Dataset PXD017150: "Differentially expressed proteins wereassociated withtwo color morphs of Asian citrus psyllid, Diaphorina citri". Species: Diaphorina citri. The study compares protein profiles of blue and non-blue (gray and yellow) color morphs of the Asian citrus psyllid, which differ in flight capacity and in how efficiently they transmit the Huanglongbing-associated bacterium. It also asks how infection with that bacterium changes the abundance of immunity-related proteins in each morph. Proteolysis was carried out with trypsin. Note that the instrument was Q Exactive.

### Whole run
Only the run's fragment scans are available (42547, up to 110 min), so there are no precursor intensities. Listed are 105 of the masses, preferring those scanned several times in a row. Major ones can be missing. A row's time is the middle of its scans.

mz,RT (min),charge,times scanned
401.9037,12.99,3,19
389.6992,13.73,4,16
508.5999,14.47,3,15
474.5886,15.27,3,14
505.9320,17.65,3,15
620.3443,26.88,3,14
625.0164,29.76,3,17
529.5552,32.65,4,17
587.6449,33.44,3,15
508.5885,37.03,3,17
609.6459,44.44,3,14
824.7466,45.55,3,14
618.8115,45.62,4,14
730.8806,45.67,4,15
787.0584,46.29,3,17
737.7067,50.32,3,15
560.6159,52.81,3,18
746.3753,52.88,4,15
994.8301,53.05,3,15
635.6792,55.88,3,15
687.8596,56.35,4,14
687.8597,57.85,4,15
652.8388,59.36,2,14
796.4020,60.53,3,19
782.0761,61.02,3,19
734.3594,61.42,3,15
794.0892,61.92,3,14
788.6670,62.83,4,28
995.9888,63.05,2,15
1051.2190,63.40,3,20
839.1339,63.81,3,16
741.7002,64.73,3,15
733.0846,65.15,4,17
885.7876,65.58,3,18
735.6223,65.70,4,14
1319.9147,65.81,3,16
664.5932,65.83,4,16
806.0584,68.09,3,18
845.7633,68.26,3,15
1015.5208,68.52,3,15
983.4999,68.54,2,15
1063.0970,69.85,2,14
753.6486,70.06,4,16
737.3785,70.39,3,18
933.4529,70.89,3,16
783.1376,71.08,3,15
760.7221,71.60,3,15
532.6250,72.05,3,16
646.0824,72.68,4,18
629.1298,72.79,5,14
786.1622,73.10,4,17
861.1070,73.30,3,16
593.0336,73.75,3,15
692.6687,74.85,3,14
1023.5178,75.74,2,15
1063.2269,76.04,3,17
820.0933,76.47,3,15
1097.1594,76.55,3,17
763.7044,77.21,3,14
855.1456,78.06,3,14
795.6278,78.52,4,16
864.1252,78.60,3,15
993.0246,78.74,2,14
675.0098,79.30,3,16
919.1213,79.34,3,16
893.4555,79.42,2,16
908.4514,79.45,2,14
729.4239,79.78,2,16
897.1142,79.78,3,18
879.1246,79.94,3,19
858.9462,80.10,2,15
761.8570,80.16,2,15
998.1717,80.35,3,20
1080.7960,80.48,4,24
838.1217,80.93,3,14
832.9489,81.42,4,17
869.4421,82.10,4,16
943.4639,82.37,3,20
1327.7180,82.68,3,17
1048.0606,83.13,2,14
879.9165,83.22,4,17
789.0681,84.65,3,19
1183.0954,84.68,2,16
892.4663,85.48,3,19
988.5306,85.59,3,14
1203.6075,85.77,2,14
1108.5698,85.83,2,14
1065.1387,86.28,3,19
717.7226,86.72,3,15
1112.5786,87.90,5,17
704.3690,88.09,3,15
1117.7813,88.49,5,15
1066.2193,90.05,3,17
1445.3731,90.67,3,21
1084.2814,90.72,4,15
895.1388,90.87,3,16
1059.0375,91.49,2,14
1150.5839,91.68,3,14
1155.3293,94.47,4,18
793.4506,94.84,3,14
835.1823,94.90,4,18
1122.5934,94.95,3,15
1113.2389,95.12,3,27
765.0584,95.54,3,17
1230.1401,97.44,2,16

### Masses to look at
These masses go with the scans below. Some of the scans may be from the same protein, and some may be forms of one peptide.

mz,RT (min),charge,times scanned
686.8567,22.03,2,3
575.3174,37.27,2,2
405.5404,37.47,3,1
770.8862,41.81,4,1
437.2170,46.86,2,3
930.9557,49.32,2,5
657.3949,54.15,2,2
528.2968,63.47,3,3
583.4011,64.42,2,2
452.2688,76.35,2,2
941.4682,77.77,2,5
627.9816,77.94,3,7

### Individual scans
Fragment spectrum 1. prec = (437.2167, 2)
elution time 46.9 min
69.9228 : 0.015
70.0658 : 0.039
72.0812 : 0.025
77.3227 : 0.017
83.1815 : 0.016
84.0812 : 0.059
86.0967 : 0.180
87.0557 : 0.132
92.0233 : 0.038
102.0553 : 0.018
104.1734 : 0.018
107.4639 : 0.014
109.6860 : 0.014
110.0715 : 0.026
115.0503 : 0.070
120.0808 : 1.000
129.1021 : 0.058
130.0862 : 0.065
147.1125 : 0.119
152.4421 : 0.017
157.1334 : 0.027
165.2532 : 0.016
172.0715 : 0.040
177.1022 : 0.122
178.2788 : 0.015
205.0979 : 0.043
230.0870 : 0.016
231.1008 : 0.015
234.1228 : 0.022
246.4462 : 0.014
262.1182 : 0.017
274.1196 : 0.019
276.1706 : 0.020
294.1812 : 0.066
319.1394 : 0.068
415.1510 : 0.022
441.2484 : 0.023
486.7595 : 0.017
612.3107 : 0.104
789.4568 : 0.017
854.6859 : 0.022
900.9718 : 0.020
Fragment ions: 120.08 [immonium F] | 87.06 [a2] | 177.10 [int GF-CO] | 147.11 [y1] | 612.31 [y5] | 115.05 [b2] | 319.14 [b4] | 294.18 [y2] | 130.09 [y1-NH3] | 84.08 [immonium K-NH3] | 129.10 [y1-H2O] | 205.10 [int GF] | 172.07 [int GN] | 441.25 [y3] | 234.12 [a3] | 276.17 [y2-H2O] | 262.12 [b3]
Assignment: GGFGNFFK [0.99]
Protein: Uncharacterized protein LOC103511713 (LOC103511713, A0A3Q0IYB8)

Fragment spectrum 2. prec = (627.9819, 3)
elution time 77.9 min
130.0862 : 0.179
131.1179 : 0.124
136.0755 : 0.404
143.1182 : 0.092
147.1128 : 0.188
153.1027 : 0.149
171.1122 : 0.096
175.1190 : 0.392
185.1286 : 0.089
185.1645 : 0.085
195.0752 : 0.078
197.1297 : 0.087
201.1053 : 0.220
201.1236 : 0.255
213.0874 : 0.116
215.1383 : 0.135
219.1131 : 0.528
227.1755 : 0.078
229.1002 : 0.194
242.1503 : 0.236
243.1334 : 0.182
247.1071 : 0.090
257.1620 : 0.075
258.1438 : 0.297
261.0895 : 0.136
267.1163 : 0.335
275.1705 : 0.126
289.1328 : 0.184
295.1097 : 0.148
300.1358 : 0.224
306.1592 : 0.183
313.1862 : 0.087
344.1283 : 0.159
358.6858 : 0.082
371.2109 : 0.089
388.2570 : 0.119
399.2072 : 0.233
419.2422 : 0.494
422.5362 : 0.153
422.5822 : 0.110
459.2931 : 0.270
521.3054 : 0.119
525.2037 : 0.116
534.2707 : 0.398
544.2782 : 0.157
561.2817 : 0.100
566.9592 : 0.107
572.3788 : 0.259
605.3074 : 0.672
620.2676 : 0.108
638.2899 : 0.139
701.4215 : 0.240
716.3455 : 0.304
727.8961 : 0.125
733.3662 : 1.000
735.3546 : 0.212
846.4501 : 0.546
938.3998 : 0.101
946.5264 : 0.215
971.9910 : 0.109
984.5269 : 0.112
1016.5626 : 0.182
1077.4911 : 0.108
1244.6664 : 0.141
Fragment ions: 733.37 [y6] | 605.31 [y5] | 846.45 [y7] | 419.24 [y3] | 136.08 [immonium Y] | 534.27 [y4] | 175.12 [y1] | 267.12 [a2] | 716.35 [y6-NH3] | 242.15 [int LQ] | 399.21 [int PMAV] | 300.14 [int PMA] | 201.11 [int PM-CO] | 229.10 [int PM] | 289.13 [y2-NH3] | 306.16 [y2] | 1016.56 [y9] | 295.11 [b2] | 638.29 [b5] | 261.09 [int ME] | 215.14 [int TL] | 525.20 [b4] | 620.27 [b5-H2O] | 171.11 [int AV] | 143.12 [int AV-CO] | 197.13 [int TL-H2O] | 313.19 [int LQA]
Assignment: YMETLPMAVLQADIMR [0.99]
Protein: Uncharacterized protein LOC103511713 (LOC103511713, A0A3Q0IYB8)

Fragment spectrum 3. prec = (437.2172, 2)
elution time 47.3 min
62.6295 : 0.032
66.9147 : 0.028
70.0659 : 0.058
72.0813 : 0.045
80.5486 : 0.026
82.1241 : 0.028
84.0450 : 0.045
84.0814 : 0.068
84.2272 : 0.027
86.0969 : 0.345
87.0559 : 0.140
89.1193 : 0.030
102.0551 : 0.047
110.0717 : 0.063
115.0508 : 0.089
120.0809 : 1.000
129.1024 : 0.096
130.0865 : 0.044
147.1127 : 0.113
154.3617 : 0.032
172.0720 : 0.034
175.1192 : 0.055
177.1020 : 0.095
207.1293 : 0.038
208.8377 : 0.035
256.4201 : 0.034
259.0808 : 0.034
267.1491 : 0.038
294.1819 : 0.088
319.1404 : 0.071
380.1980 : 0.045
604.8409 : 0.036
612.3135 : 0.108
Same precursor as scan 1 and at about the same time. Shared peaks include that scan's b2, b4, y1, y2 and y5.
Fragment ions: 120.08 [immonium F] | 87.06 [a2] | 147.11 [y1] | 612.31 [y5] | 129.10 [y1-H2O] | 115.05 [b2] | 294.18 [y2] | 319.14 [b4] | 84.08 [immonium K-NH3] | 380.20 [y6++] | 130.09 [y1-NH3] | 172.07 [int GN]
Assignment: GGFGNFFK [0.99]
Protein: Uncharacterized protein LOC103511713 (LOC103511713, A0A3Q0IYB8)

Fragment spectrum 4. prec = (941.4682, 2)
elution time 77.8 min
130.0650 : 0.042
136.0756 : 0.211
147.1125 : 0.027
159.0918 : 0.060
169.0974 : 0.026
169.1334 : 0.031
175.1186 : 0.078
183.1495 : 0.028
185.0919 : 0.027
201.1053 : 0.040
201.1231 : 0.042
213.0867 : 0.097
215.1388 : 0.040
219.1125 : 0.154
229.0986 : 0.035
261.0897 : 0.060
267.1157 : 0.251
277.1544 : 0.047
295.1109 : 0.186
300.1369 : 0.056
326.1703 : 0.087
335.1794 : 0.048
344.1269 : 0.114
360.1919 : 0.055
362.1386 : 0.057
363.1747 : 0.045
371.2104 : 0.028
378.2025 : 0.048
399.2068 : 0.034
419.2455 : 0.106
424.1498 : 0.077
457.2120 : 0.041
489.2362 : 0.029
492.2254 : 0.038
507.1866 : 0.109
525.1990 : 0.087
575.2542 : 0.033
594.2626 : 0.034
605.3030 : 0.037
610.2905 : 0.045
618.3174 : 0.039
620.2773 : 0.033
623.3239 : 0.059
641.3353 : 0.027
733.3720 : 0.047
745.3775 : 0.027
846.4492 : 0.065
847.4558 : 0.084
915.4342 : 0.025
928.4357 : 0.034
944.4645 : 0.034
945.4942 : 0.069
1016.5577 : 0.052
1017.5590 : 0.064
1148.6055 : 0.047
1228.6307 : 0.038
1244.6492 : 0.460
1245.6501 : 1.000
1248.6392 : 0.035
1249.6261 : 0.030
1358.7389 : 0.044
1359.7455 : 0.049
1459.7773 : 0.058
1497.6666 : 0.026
The same neutral mass as scan 2, in a different charge state and at about the same time. Recurring here: scan 2's b2, b4, y1, y3, y5, y6, y7 and y9.
Fragment ions: 1244.65 [y11] | 267.12 [a2] | 136.08 [immonium Y] | 295.11 [b2] | 344.13 [int MET-H2O] | 507.19 [b4-H2O] | 419.25 [y3] | 525.20 [b4] | 175.12 [y1] | 424.15 [b3] | 846.45 [y7] | 1017.56 [y9 M+1] | 362.14 [int MET] | 300.14 [int PMA] | 1016.56 [y9] | 733.37 [y6] | 605.30 [y5] | 399.21 [int PMAV] | 620.28 [b5-H2O]
Assignment: YMETLPMAVLQADIMR [0.99]
Protein: Uncharacterized protein LOC103511713 (LOC103511713, A0A3Q0IYB8)

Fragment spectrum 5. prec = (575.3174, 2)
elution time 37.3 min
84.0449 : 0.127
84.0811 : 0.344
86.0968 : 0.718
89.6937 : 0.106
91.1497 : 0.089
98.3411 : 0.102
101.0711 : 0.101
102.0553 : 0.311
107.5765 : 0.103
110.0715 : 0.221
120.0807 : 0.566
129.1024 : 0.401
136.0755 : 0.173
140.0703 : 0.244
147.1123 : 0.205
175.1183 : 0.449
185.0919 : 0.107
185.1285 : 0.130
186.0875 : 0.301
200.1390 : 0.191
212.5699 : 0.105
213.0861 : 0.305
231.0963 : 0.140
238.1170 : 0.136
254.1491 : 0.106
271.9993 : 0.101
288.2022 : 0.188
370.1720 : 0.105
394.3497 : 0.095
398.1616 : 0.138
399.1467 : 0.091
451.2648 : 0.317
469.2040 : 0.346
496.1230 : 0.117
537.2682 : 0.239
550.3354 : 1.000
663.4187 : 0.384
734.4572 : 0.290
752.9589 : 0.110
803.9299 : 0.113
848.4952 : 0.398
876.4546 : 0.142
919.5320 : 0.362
Fragment ions: 550.34 [y4] | 86.10 [immonium L/I] | 175.12 [y1] | 848.50 [y7] | 663.42 [y5] | 919.53 [y8] | 469.20 [b5-H2O] | 451.26 [y3] | 102.06 [a1] | 213.09 [b2-H2O] | 186.09 [int AN] | 734.46 [y6] | 288.20 [y2] | 136.08 [immonium Y] | 231.10 [b2] | 398.16 [b4-H2O] | 185.13 [int AI] | 84.04 [immonium E-H2O] | 399.15 [b4-NH3]
Assignment: ETANAIVYLR [0.99]
Protein: Uncharacterized protein LOC103511713 (LOC103511713, A0A3Q0IYB8)

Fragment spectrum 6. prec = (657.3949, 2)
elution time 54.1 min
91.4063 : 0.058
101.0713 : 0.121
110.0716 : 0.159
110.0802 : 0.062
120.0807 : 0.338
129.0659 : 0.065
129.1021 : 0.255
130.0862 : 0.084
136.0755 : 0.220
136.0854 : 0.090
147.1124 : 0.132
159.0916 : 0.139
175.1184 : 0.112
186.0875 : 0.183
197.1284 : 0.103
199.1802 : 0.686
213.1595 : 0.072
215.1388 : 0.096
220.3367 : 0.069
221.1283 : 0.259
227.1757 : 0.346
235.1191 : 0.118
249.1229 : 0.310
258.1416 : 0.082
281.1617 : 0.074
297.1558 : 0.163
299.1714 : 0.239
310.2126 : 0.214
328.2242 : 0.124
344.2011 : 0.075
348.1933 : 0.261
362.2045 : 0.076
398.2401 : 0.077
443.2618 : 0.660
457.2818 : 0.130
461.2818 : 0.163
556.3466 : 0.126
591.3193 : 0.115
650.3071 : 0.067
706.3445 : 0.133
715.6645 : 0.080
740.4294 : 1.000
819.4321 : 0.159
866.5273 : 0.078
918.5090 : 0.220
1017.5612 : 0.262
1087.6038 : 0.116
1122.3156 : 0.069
Fragment ions: 740.43 [y7] | 199.18 [a2] | 443.26 [y4] | 227.18 [b2] | 120.08 [immonium F] | 249.12 [int TF] | 348.19 [int TFV] | 221.13 [int TF-CO] | 129.10 [y1-H2O] | 310.21 [b3-H2O] | 297.16 [int PAQ] | 147.11 [y1] | 457.28 [b4-H2O] | 556.35 [y5] | 328.22 [b3] | 101.07 [immonium Q] | 1087.60 [y10] | 197.13 [int VP] | 215.14 [int IT] | 130.09 [y1-NH3] | 258.14 [y2-NH3] | 362.20 [y7-NH3++]
Assignment: LITFVPSLPAQK [0.99]
Protein: Uncharacterized protein LOC103511713 (LOC103511713, A0A3Q0IYB8)
Likely co-fragmented peptide: NAIVVIDATPFR, 2+, precursor 658.37. Ions: 175.12 [y1] | 186.09 [b2] | 299.17 [b3] | 398.24 [b4] | 819.43 [y7] | 918.51 [y8]

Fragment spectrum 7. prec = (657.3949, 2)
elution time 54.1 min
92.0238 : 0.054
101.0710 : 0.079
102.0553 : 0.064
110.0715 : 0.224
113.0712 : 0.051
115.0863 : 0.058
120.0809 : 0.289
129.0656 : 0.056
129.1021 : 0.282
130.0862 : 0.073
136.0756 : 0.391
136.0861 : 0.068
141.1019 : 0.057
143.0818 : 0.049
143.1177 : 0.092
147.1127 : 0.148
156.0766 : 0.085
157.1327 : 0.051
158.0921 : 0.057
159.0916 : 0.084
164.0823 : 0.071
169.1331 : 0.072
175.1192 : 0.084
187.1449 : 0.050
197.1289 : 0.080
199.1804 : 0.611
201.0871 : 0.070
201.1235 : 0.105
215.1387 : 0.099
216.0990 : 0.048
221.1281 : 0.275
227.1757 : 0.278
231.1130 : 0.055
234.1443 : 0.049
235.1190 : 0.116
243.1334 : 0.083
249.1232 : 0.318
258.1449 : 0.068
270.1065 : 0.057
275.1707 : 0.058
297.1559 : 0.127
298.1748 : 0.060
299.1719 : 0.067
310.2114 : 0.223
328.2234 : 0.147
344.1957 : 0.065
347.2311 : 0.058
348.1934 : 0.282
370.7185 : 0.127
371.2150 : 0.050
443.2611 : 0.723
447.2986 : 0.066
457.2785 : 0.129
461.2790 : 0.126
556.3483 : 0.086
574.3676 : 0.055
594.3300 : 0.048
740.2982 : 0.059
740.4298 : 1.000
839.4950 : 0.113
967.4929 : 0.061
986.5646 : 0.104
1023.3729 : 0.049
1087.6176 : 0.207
Same precursor as scan 6 and at about the same time. Shared peaks include that scan's b2, b3, y1, y4, y5, y7 and y10.
Fragment ions: 740.43 [y7] | 443.26 [y4] | 199.18 [a2] | 249.12 [int TF] | 120.08 [immonium F] | 129.10 [y1-H2O] | 348.19 [int TFV] | 227.18 [b2] | 221.13 [int TF-CO] | 310.21 [b3-H2O] | 1087.62 [y10] | 147.11 [y1] | 328.22 [b3] | 457.28 [b4-H2O] | 297.16 [int PAQ] | 370.72 [y7++] | 461.28 [int ITFV] | 839.50 [y8] | 201.12 [int SL] | 986.56 [y9] | 215.14 [int IT] | 556.35 [y5] | 197.13 [int VP] | 101.07 [immonium Q] | 130.09 [y1-NH3] | 169.13 [int VP-CO] | 258.14 [y2-NH3] | 344.20 [int FVP] | 298.17 [int PSL] | 275.17 [y2] | 231.11 [int TF-H2O] | 187.14 [int IT-CO]
Assignment: LITFVPSLPAQK [0.99]
Protein: Uncharacterized protein LOC103511713 (LOC103511713, A0A3Q0IYB8)

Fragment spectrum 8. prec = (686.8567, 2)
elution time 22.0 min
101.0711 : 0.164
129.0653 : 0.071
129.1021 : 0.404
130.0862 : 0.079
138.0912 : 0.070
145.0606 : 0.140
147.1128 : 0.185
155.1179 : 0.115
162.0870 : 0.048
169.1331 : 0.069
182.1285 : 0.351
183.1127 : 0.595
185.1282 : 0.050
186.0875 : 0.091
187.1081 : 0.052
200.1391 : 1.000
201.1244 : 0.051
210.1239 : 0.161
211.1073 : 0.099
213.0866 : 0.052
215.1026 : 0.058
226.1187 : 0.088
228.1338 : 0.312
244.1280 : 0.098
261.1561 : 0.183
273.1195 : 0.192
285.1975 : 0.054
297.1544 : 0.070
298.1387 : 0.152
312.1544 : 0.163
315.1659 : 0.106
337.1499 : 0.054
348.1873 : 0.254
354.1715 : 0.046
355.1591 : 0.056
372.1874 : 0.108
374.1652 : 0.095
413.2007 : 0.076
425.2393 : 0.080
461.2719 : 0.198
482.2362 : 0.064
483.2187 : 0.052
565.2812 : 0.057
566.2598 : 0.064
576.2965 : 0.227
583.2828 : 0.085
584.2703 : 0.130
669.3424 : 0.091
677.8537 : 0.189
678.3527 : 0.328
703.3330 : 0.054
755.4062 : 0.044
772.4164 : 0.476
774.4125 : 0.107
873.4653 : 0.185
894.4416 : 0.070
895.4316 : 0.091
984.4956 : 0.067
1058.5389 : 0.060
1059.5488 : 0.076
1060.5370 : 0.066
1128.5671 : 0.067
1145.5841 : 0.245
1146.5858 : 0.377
Fragment ions: 200.14 [a2] | 183.11 [int LS-H2O] | 772.42 [y7] | 129.10 [y1-H2O] | 228.13 [b2] | 348.19 [y3] | 1145.58 [y11] | 576.30 [y5] | 461.27 [y4] | 273.12 [int SGQ] | 677.85 [parent-H2O++] | 147.11 [y1] | 873.47 [y8] | 261.16 [y2] | 101.07 [a1] | 312.15 [int PVD] | 210.12 [b2-H2O] | 298.14 [b3-NH3] | 145.06 [int SG] | 584.27 [b6-NH3] | 372.19 [b4] | 315.17 [b3] | 211.11 [b2-NH3] | 244.13 [y2-NH3] | 374.17 [int SGQT] | 186.09 [int GQ] | 583.28 [b6-H2O] | 425.24 [int PVDL] | 130.09 [y1-NH3] | 1059.55 [y10 M+1] | 413.20 [int TPVD] | 297.15 [b3-H2O] | 984.50 [y9-NH3] | 482.24 [b5-H2O] | 1058.54 [y10] | 215.10 [int VD] | 355.16 [b4-NH3] | 187.11 [int VS] | 483.22 [b5-NH3] | 201.12 [int LS]
Assignment: QVSGQTPVDLSNK [0.99]
Protein: Uncharacterized protein LOC103511713 (LOC103511713, A0A3Q0IYB8)

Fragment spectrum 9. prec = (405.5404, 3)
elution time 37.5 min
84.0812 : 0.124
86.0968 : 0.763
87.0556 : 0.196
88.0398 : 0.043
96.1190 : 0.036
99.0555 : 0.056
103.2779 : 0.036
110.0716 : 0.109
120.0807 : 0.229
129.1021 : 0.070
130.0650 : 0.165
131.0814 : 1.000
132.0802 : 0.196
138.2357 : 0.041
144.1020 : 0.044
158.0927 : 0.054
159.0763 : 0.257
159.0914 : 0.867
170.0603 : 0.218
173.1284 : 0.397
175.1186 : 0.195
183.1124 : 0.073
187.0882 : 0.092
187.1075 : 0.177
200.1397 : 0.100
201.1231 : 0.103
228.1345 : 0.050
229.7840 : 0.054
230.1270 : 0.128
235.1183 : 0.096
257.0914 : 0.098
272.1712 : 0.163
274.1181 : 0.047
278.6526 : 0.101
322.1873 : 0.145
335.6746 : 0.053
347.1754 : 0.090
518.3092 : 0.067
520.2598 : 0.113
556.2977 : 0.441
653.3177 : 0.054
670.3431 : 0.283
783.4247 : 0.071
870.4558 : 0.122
Fragment ions: 131.08 [a2] | 159.09 [immonium W] | 86.10 [immonium L/I] | 556.30 [y4] | 173.13 [int SI-CO] | 670.34 [y5] | 159.08 [b2] | 120.08 [immonium F] | 87.06 [immonium N] | 175.12 [y1] | 322.19 [y2] | 230.13 [y3++] | 870.46 [y7] | 520.26 [y8-NH3++] | 110.07 [immonium H] | 201.12 [int SI] | 278.65 [y4++] | 200.14 [int IN-CO] | 235.12 [int PH] | 183.11 [int SI-H2O] | 783.42 [y6] | 653.32 [y5-NH3] | 158.09 [y1-NH3] | 335.67 [y5++] | 228.13 [int IN] | 274.12 [int WS]
Assignment: SAWSINPHFR [0.99]
Protein: Uncharacterized protein LOC103511713 (LOC103511713, A0A3Q0IYB8)

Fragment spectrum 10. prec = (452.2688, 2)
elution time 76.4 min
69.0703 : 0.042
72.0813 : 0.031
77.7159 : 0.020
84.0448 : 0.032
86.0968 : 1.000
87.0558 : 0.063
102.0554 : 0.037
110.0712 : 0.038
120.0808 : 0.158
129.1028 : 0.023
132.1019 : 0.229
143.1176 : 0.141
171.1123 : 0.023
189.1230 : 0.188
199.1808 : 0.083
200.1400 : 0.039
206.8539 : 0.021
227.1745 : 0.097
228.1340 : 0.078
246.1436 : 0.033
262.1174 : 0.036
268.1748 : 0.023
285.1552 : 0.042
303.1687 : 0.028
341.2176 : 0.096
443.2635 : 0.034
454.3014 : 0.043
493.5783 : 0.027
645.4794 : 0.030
Fragment ions: 86.10 [immonium L/I] | 132.10 [y1] | 189.12 [y2] | 120.08 [immonium F] | 227.17 [b2] | 341.22 [b3] | 199.18 [a2] | 228.13 [y3-H2O] | 87.06 [immonium N] | 454.30 [b4] | 285.16 [y4-H2O] | 262.12 [int FGG] | 443.26 [parent-H2O++] | 246.14 [y3] | 303.17 [y4] | 171.11 [y2-H2O]
Assignment: ILNLFGGGI [0.99]
Protein: Uncharacterized protein LOC103511713 (LOC103511713, A0A3Q0IYB8)

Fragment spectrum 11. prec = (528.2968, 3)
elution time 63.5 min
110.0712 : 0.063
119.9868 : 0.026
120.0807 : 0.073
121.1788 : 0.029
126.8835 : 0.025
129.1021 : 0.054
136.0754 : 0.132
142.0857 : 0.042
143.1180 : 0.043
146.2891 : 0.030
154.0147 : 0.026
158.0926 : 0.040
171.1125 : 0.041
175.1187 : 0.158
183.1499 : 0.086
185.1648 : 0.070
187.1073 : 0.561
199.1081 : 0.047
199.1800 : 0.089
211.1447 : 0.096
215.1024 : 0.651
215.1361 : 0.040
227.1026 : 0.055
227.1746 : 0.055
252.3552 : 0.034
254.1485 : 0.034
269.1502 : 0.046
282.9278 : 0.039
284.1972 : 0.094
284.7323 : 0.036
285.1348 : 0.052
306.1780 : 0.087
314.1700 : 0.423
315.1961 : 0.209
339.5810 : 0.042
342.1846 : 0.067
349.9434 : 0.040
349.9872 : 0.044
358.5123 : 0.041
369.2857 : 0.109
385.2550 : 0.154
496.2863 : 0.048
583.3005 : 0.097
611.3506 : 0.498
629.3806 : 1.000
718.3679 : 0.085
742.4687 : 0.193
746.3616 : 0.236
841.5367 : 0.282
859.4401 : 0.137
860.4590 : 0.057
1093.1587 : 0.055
Fragment ions: 611.35 [y5] | 746.36 [b7] | 175.12 [y1] | 385.26 [y3] | 859.44 [b8] | 136.08 [immonium Y] | 583.30 [b6] | 306.18 [y5++] | 718.37 [a7] | 120.08 [immonium F] | 110.07 [immonium H] | 285.13 [b2] | 496.29 [y4-H2O] | 158.09 [y1-NH3]
Assignment: HFLGGAYIIPEPIR [0.99]
Protein: Uncharacterized protein LOC103511713 (LOC103511713, A0A3Q0IYB8)

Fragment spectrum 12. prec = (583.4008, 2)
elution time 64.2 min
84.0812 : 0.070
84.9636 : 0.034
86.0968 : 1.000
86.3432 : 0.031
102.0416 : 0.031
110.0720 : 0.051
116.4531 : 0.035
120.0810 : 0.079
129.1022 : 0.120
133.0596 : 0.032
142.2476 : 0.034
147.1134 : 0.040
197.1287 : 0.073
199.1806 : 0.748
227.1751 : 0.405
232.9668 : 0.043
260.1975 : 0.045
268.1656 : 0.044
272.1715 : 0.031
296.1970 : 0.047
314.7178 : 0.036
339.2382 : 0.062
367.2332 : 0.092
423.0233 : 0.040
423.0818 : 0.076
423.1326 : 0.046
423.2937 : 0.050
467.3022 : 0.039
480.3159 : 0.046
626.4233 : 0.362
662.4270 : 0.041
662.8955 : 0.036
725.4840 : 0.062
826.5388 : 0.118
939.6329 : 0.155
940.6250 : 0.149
Fragment ions: 86.10 [immonium L/I] | 199.18 [a2] | 227.18 [b2] | 626.42 [y6] | 939.63 [y9] | 129.10 [y1-H2O] | 826.54 [y8] | 367.23 [int VPLG] | 197.13 [int VP] | 84.08 [immonium K-NH3] | 725.48 [y7] | 423.29 [b4-H2O] | 480.32 [int PLGVL] | 260.20 [y2] | 268.17 [int PLG] | 147.11 [y1]
Assignment: IIITVPLGVLK [0.99]
Protein: Uncharacterized protein LOC103511713 (LOC103511713, A0A3Q0IYB8)

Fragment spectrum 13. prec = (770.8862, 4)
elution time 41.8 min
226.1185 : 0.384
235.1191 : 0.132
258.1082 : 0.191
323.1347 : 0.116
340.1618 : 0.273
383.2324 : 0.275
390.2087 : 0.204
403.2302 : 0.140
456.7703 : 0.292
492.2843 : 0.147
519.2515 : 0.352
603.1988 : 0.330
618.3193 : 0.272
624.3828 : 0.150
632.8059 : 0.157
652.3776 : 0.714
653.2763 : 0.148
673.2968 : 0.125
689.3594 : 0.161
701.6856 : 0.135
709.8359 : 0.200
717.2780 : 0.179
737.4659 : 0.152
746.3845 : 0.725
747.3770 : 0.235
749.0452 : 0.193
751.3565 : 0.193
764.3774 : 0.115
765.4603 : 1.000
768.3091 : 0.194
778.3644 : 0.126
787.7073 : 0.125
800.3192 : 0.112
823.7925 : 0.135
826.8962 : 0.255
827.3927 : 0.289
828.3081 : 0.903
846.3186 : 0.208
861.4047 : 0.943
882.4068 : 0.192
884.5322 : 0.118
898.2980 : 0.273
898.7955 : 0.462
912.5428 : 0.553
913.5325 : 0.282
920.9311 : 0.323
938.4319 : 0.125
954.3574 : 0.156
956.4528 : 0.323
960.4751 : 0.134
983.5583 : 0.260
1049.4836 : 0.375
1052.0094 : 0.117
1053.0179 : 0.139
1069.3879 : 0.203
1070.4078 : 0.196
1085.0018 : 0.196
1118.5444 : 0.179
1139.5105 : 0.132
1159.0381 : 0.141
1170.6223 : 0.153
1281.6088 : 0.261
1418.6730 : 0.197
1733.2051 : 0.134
Fragment ions: 765.46 [b7] | 861.40 [y9] | 746.38 [y8] | 652.38 [b6] | 912.54 [b8] | 1049.48 [y21++] | 519.25 [y5] | 956.45 [y19++] | 920.93 [y18++] | 456.77 [b8++] | 827.39 [y16++ M+1] | 383.23 [b7++] | 618.32 [y6] | 1281.61 [y13] | 983.56 [b9] | 826.90 [y16++] | 390.21 [y4] | 709.84 [y14++] | 1418.67 [y14] | 1085.00 [y22++] | 258.11 [int AGE] | 1118.54 [y12] | 689.36 [y7] | 737.47 [a7] | 624.38 [a6] | 492.28 [b9++] | 960.48 [y10] | 235.12 [int PH] | 778.36 [y15++] | 884.53 [a8] | 1052.01 [b20-H2O++]
Assignment: EGRPVLLFAGEATSPHHYGTVN(+0.98)GAVESGAR [0.99]
Protein: Uncharacterized protein LOC103511713 (LOC103511713, A0A3Q0IYB8)

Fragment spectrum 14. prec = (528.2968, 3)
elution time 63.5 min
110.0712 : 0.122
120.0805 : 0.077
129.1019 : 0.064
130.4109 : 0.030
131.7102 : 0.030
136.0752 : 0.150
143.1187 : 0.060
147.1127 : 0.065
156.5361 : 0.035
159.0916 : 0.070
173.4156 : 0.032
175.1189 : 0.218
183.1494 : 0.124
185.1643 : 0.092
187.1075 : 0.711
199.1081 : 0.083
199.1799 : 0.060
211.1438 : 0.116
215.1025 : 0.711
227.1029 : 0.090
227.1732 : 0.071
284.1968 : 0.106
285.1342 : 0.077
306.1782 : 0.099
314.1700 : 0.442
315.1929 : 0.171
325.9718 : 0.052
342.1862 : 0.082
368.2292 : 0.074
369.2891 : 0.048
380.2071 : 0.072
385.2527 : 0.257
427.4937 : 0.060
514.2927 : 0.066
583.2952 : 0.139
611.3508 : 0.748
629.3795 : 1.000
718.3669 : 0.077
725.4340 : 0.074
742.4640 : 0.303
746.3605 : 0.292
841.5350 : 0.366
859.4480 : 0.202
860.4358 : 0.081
The same precursor as scan 11 and at about the same time. Shared peaks include scan 11's b2, b6, b7, b8, y1, y3, y5 and y5++.
Fragment ions: 611.35 [y5] | 746.36 [b7] | 385.25 [y3] | 175.12 [y1] | 859.45 [b8] | 136.08 [immonium Y] | 583.30 [b6] | 110.07 [immonium H] | 306.18 [y5++] | 120.08 [immonium F] | 285.13 [b2] | 718.37 [a7] | 368.23 [y3-NH3] | 380.21 [b3-H2O] | 514.29 [y4]
Assignment: HFLGGAYIIPEPIR [0.99]
Protein: Uncharacterized protein LOC103511713 (LOC103511713, A0A3Q0IYB8)

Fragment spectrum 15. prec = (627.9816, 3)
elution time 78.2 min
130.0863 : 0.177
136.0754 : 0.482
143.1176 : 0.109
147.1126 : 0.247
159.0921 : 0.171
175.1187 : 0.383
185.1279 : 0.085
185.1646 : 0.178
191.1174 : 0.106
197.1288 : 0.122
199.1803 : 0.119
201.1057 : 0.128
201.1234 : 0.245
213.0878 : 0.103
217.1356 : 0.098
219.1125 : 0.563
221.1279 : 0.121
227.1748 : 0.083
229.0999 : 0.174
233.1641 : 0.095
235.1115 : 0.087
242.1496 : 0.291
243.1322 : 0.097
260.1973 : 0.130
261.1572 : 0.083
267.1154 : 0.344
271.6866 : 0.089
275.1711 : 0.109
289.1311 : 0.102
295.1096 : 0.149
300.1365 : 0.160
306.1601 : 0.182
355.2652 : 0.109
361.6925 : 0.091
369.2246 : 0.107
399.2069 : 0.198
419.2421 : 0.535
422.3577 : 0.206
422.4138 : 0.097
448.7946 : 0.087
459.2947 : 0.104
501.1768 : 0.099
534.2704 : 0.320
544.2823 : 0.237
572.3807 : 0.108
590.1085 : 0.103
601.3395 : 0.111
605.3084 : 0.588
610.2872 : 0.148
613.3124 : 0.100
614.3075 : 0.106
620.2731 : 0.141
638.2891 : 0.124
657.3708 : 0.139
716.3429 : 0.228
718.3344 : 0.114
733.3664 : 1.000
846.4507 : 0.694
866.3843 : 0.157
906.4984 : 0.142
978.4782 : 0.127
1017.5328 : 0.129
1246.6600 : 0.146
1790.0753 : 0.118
The same precursor as scan 2 and at about the same time. Shared peaks include that scan's b5, y1, y2, y3, y4, y5, y6 and y7.
Fragment ions: 733.37 [y6] | 846.45 [y7] | 605.31 [y5] | 419.24 [y3] | 136.08 [immonium Y] | 175.12 [y1] | 267.12 [a2] | 534.27 [y4] | 242.15 [int LQ] | 716.34 [y6-NH3] | 399.21 [int PMAV] | 306.16 [y2] | 229.10 [int PM] | 300.14 [int PMA] | 866.38 [b7] | 295.11 [b2] | 610.29 [a5] | 620.27 [b5-H2O] | 201.11 [int PM-CO] | 638.29 [b5] | 614.31 [y11-NH3++] | 289.13 [y2-NH3]
Assignment: YMETLPMAVLQADIMR [0.99]
Protein: Uncharacterized protein LOC103511713 (LOC103511713, A0A3Q0IYB8)

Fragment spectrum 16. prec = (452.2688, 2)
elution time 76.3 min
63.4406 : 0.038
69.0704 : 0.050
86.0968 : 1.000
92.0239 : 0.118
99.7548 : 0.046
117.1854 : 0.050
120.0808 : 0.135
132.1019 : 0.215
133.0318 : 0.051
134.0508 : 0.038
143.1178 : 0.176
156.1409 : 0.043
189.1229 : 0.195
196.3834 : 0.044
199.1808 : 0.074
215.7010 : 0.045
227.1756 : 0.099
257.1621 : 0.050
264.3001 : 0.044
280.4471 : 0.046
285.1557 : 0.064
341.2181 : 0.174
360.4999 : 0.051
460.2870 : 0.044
The same precursor as scan 10 and at about the same time. Recurring here: scan 10's b2, b3, y1 and y2.
Fragment ions: 86.10 [immonium L/I] | 132.10 [y1] | 189.12 [y2] | 341.22 [b3] | 120.08 [immonium F] | 227.18 [b2] | 199.18 [a2] | 285.16 [y4-H2O]
Assignment: ILNLFGGGI [0.99]
Protein: Uncharacterized protein LOC103511713 (LOC103511713, A0A3Q0IYB8)

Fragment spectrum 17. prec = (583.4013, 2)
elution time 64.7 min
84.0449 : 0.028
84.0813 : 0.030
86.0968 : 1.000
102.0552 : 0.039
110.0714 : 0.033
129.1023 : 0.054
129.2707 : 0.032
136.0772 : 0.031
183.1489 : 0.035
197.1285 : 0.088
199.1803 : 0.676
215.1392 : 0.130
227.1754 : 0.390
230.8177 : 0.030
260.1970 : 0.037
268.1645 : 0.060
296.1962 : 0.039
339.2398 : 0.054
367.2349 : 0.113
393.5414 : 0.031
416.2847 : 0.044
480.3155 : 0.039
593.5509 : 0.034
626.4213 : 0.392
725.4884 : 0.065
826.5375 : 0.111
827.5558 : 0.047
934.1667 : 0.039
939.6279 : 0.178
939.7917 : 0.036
The same precursor as scan 12. Shared peaks include that scan's b2, y2, y6, y7, y8 and y9.
Fragment ions: 86.10 [immonium L/I] | 199.18 [a2] | 626.42 [y6] | 227.18 [b2] | 939.63 [y9] | 215.14 [int IT] | 367.23 [int VPLG] | 826.54 [y8] | 197.13 [int VP] | 725.49 [y7] | 268.16 [int PLG] | 129.10 [y1-H2O] | 416.28 [y4] | 480.32 [int PLGVL] | 260.20 [y2] | 84.08 [immonium K-NH3]
Assignment: IIITVPLGVLK [0.99]
Protein: Uncharacterized protein LOC103511713 (LOC103511713, A0A3Q0IYB8)

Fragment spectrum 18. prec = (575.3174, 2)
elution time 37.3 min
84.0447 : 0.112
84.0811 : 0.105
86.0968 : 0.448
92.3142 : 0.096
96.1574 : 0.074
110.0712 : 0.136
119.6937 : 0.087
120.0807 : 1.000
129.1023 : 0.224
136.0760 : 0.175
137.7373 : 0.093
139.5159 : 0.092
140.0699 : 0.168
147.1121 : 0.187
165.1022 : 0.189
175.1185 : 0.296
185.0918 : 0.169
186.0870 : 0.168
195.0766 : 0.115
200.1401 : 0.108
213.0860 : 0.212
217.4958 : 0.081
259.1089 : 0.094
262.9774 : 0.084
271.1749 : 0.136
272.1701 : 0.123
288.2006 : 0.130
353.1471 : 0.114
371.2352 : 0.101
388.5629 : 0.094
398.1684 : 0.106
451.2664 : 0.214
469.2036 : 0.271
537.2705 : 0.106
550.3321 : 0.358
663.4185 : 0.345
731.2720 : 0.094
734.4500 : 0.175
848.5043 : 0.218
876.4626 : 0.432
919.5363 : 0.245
The same precursor as scan 5 and at about the same time. Shared peaks include scan 5's y1, y2, y3, y4, y5, y6, y7 and y8.
Fragment ions: 86.10 [immonium L/I] | 550.33 [y4] | 663.42 [y5] | 175.12 [y1] | 469.20 [b5-H2O] | 919.54 [y8] | 848.50 [y7] | 451.27 [y3] | 213.09 [b2-H2O] | 136.08 [immonium Y] | 734.45 [y6] | 186.09 [int AN] | 271.17 [y2-NH3] | 288.20 [y2] | 84.04 [immonium E-H2O] | 398.17 [b4-H2O]
Assignment: ETANAIVYLR [0.99]
Protein: Uncharacterized protein LOC103511713 (LOC103511713, A0A3Q0IYB8)

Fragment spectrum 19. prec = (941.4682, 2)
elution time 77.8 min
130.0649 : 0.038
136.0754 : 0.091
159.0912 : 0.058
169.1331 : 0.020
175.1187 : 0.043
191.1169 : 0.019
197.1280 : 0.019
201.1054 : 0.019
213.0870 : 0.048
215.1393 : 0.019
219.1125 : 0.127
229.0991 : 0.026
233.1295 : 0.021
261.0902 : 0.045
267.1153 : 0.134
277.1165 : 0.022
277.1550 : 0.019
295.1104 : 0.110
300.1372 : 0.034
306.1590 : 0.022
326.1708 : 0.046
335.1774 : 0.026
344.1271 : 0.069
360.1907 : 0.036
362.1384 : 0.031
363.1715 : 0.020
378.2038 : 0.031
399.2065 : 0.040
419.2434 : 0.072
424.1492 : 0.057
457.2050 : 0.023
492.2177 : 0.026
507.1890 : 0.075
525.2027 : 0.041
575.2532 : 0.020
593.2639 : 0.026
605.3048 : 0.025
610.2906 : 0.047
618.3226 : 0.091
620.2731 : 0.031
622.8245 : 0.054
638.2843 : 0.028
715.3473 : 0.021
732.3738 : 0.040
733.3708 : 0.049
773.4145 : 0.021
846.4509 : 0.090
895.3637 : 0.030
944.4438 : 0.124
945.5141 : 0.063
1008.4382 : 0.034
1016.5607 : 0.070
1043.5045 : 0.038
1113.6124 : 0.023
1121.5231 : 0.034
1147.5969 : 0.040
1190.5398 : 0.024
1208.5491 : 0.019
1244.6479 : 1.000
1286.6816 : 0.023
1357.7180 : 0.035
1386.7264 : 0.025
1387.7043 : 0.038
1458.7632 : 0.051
The same precursor as scan 4 and at about the same time. Recurring here: scan 4's b4, y1, y3, y5, y6, y7, y9 and y11.
Fragment ions: 1244.65 [y11] | 267.12 [a2] | 295.11 [b2] | 136.08 [immonium Y] | 846.45 [y7] | 507.19 [b4-H2O] | 419.24 [y3] | 1016.56 [y9] | 344.13 [int MET-H2O] | 945.51 [y8] | 424.15 [b3] | 622.82 [y11++] | 1458.76 [y13] | 733.37 [y6] | 610.29 [a5] | 261.09 [int ME] | 175.12 [y1] | 525.20 [b4] | 1147.60 [y10] | 399.21 [int PMAV] | 1357.72 [y12] | 300.14 [int PMA] | 362.14 [int MET] | 620.27 [b5-H2O] | 638.28 [b5] | 229.10 [int PM] | 605.30 [y5] | 306.16 [y2] | 715.35 [y6-H2O] | 197.13 [int TL-H2O] | 201.11 [int PM-CO] | 215.14 [int TL]
Assignment: YMETLPMAVLQADIMR [0.99]
Protein: Uncharacterized protein LOC103511713 (LOC103511713, A0A3Q0IYB8)

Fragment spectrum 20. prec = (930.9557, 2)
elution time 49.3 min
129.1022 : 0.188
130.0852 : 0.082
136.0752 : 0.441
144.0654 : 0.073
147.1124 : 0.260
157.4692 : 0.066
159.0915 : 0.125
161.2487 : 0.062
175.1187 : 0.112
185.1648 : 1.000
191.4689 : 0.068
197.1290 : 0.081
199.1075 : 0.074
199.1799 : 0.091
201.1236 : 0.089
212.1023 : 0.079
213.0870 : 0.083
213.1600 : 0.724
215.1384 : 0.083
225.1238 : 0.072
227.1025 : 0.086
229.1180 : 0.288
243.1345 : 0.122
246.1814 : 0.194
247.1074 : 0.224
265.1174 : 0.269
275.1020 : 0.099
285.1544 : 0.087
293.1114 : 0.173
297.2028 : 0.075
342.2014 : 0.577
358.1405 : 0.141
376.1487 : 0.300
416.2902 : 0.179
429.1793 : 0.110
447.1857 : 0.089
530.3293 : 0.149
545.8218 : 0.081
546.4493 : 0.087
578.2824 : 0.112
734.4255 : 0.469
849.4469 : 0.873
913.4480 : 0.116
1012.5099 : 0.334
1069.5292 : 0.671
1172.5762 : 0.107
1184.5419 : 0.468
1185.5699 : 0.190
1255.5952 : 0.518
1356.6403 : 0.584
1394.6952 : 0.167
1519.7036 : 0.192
Fragment ions: none
Assignment: no reliable match

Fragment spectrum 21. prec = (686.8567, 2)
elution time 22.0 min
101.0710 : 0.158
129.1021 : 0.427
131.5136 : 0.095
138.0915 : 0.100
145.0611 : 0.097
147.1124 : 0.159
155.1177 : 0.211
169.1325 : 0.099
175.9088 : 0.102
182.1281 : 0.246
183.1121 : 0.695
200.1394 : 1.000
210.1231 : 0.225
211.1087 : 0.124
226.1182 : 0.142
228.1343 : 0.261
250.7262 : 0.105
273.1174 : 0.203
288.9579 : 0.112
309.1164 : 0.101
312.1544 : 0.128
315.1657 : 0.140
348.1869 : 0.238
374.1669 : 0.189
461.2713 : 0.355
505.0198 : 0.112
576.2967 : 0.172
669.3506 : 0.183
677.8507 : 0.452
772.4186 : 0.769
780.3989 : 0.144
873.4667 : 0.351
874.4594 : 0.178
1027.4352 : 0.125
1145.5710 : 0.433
Same precursor as scan 8 and at about the same time. Shared peaks include scan 8's b3, y1, y3, y4, y5, y7, y8 and y11.
Fragment ions: 200.14 [a2] | 772.42 [y7] | 677.85 [parent-H2O++] | 1145.57 [y11] | 129.10 [y1-H2O] | 461.27 [y4] | 873.47 [y8] | 228.13 [b2] | 348.19 [y3] | 210.12 [b2-H2O] | 273.12 [int SGQ] | 374.17 [int SGQT] | 576.30 [y5] | 147.11 [y1] | 101.07 [a1] | 315.17 [b3] | 312.15 [int PVD] | 211.11 [b2-NH3] | 145.06 [int SG]
Assignment: QVSGQTPVDLSNK [0.99]
Protein: Uncharacterized protein LOC103511713 (LOC103511713, A0A3Q0IYB8)

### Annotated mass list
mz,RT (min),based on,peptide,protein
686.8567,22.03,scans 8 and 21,QVSGQTPVDLSNK,Uncharacterized protein LOC103511713 (A0A3Q0IYB8)
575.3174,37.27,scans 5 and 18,ETANAIVYLR,Uncharacterized protein LOC103511713 (A0A3Q0IYB8)
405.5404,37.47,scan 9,SAWSINPHFR,Uncharacterized protein LOC103511713 (A0A3Q0IYB8)
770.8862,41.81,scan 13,EGRPVLLFAGEATSPHHYGTVN(+0.98)GAVESGAR,Uncharacterized protein LOC103511713 (A0A3Q0IYB8)
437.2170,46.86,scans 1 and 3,GGFGNFFK,Uncharacterized protein LOC103511713 (A0A3Q0IYB8)
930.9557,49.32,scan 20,unknown,-
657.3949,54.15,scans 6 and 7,LITFVPSLPAQK,Uncharacterized protein LOC103511713 (A0A3Q0IYB8)
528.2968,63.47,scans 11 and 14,HFLGGAYIIPEPIR,Uncharacterized protein LOC103511713 (A0A3Q0IYB8)
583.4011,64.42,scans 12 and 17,IIITVPLGVLK,Uncharacterized protein LOC103511713 (A0A3Q0IYB8)
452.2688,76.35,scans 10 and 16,ILNLFGGGI,Uncharacterized protein LOC103511713 (A0A3Q0IYB8)
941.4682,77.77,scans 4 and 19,YMETLPMAVLQADIMR,Uncharacterized protein LOC103511713 (A0A3Q0IYB8)
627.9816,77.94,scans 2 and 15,YMETLPMAVLQADIMR,Uncharacterized protein LOC103511713 (A0A3Q0IYB8)

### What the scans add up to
- Scans 1, 2, 3, 4, 5, 6, 7, 8, 9, 10, 11, 12, 13, 14, 15, 16, 17, 18, 19 and 21: 10 peptides of Uncharacterized protein LOC103511713 (LOC103511713, A0A3Q0IYB8). These scans cover residues 76-83, 261-273, 306-316, 319-330, 413-428, 432-445, 449-458, 486-525 and 551-559 of its 559 residues.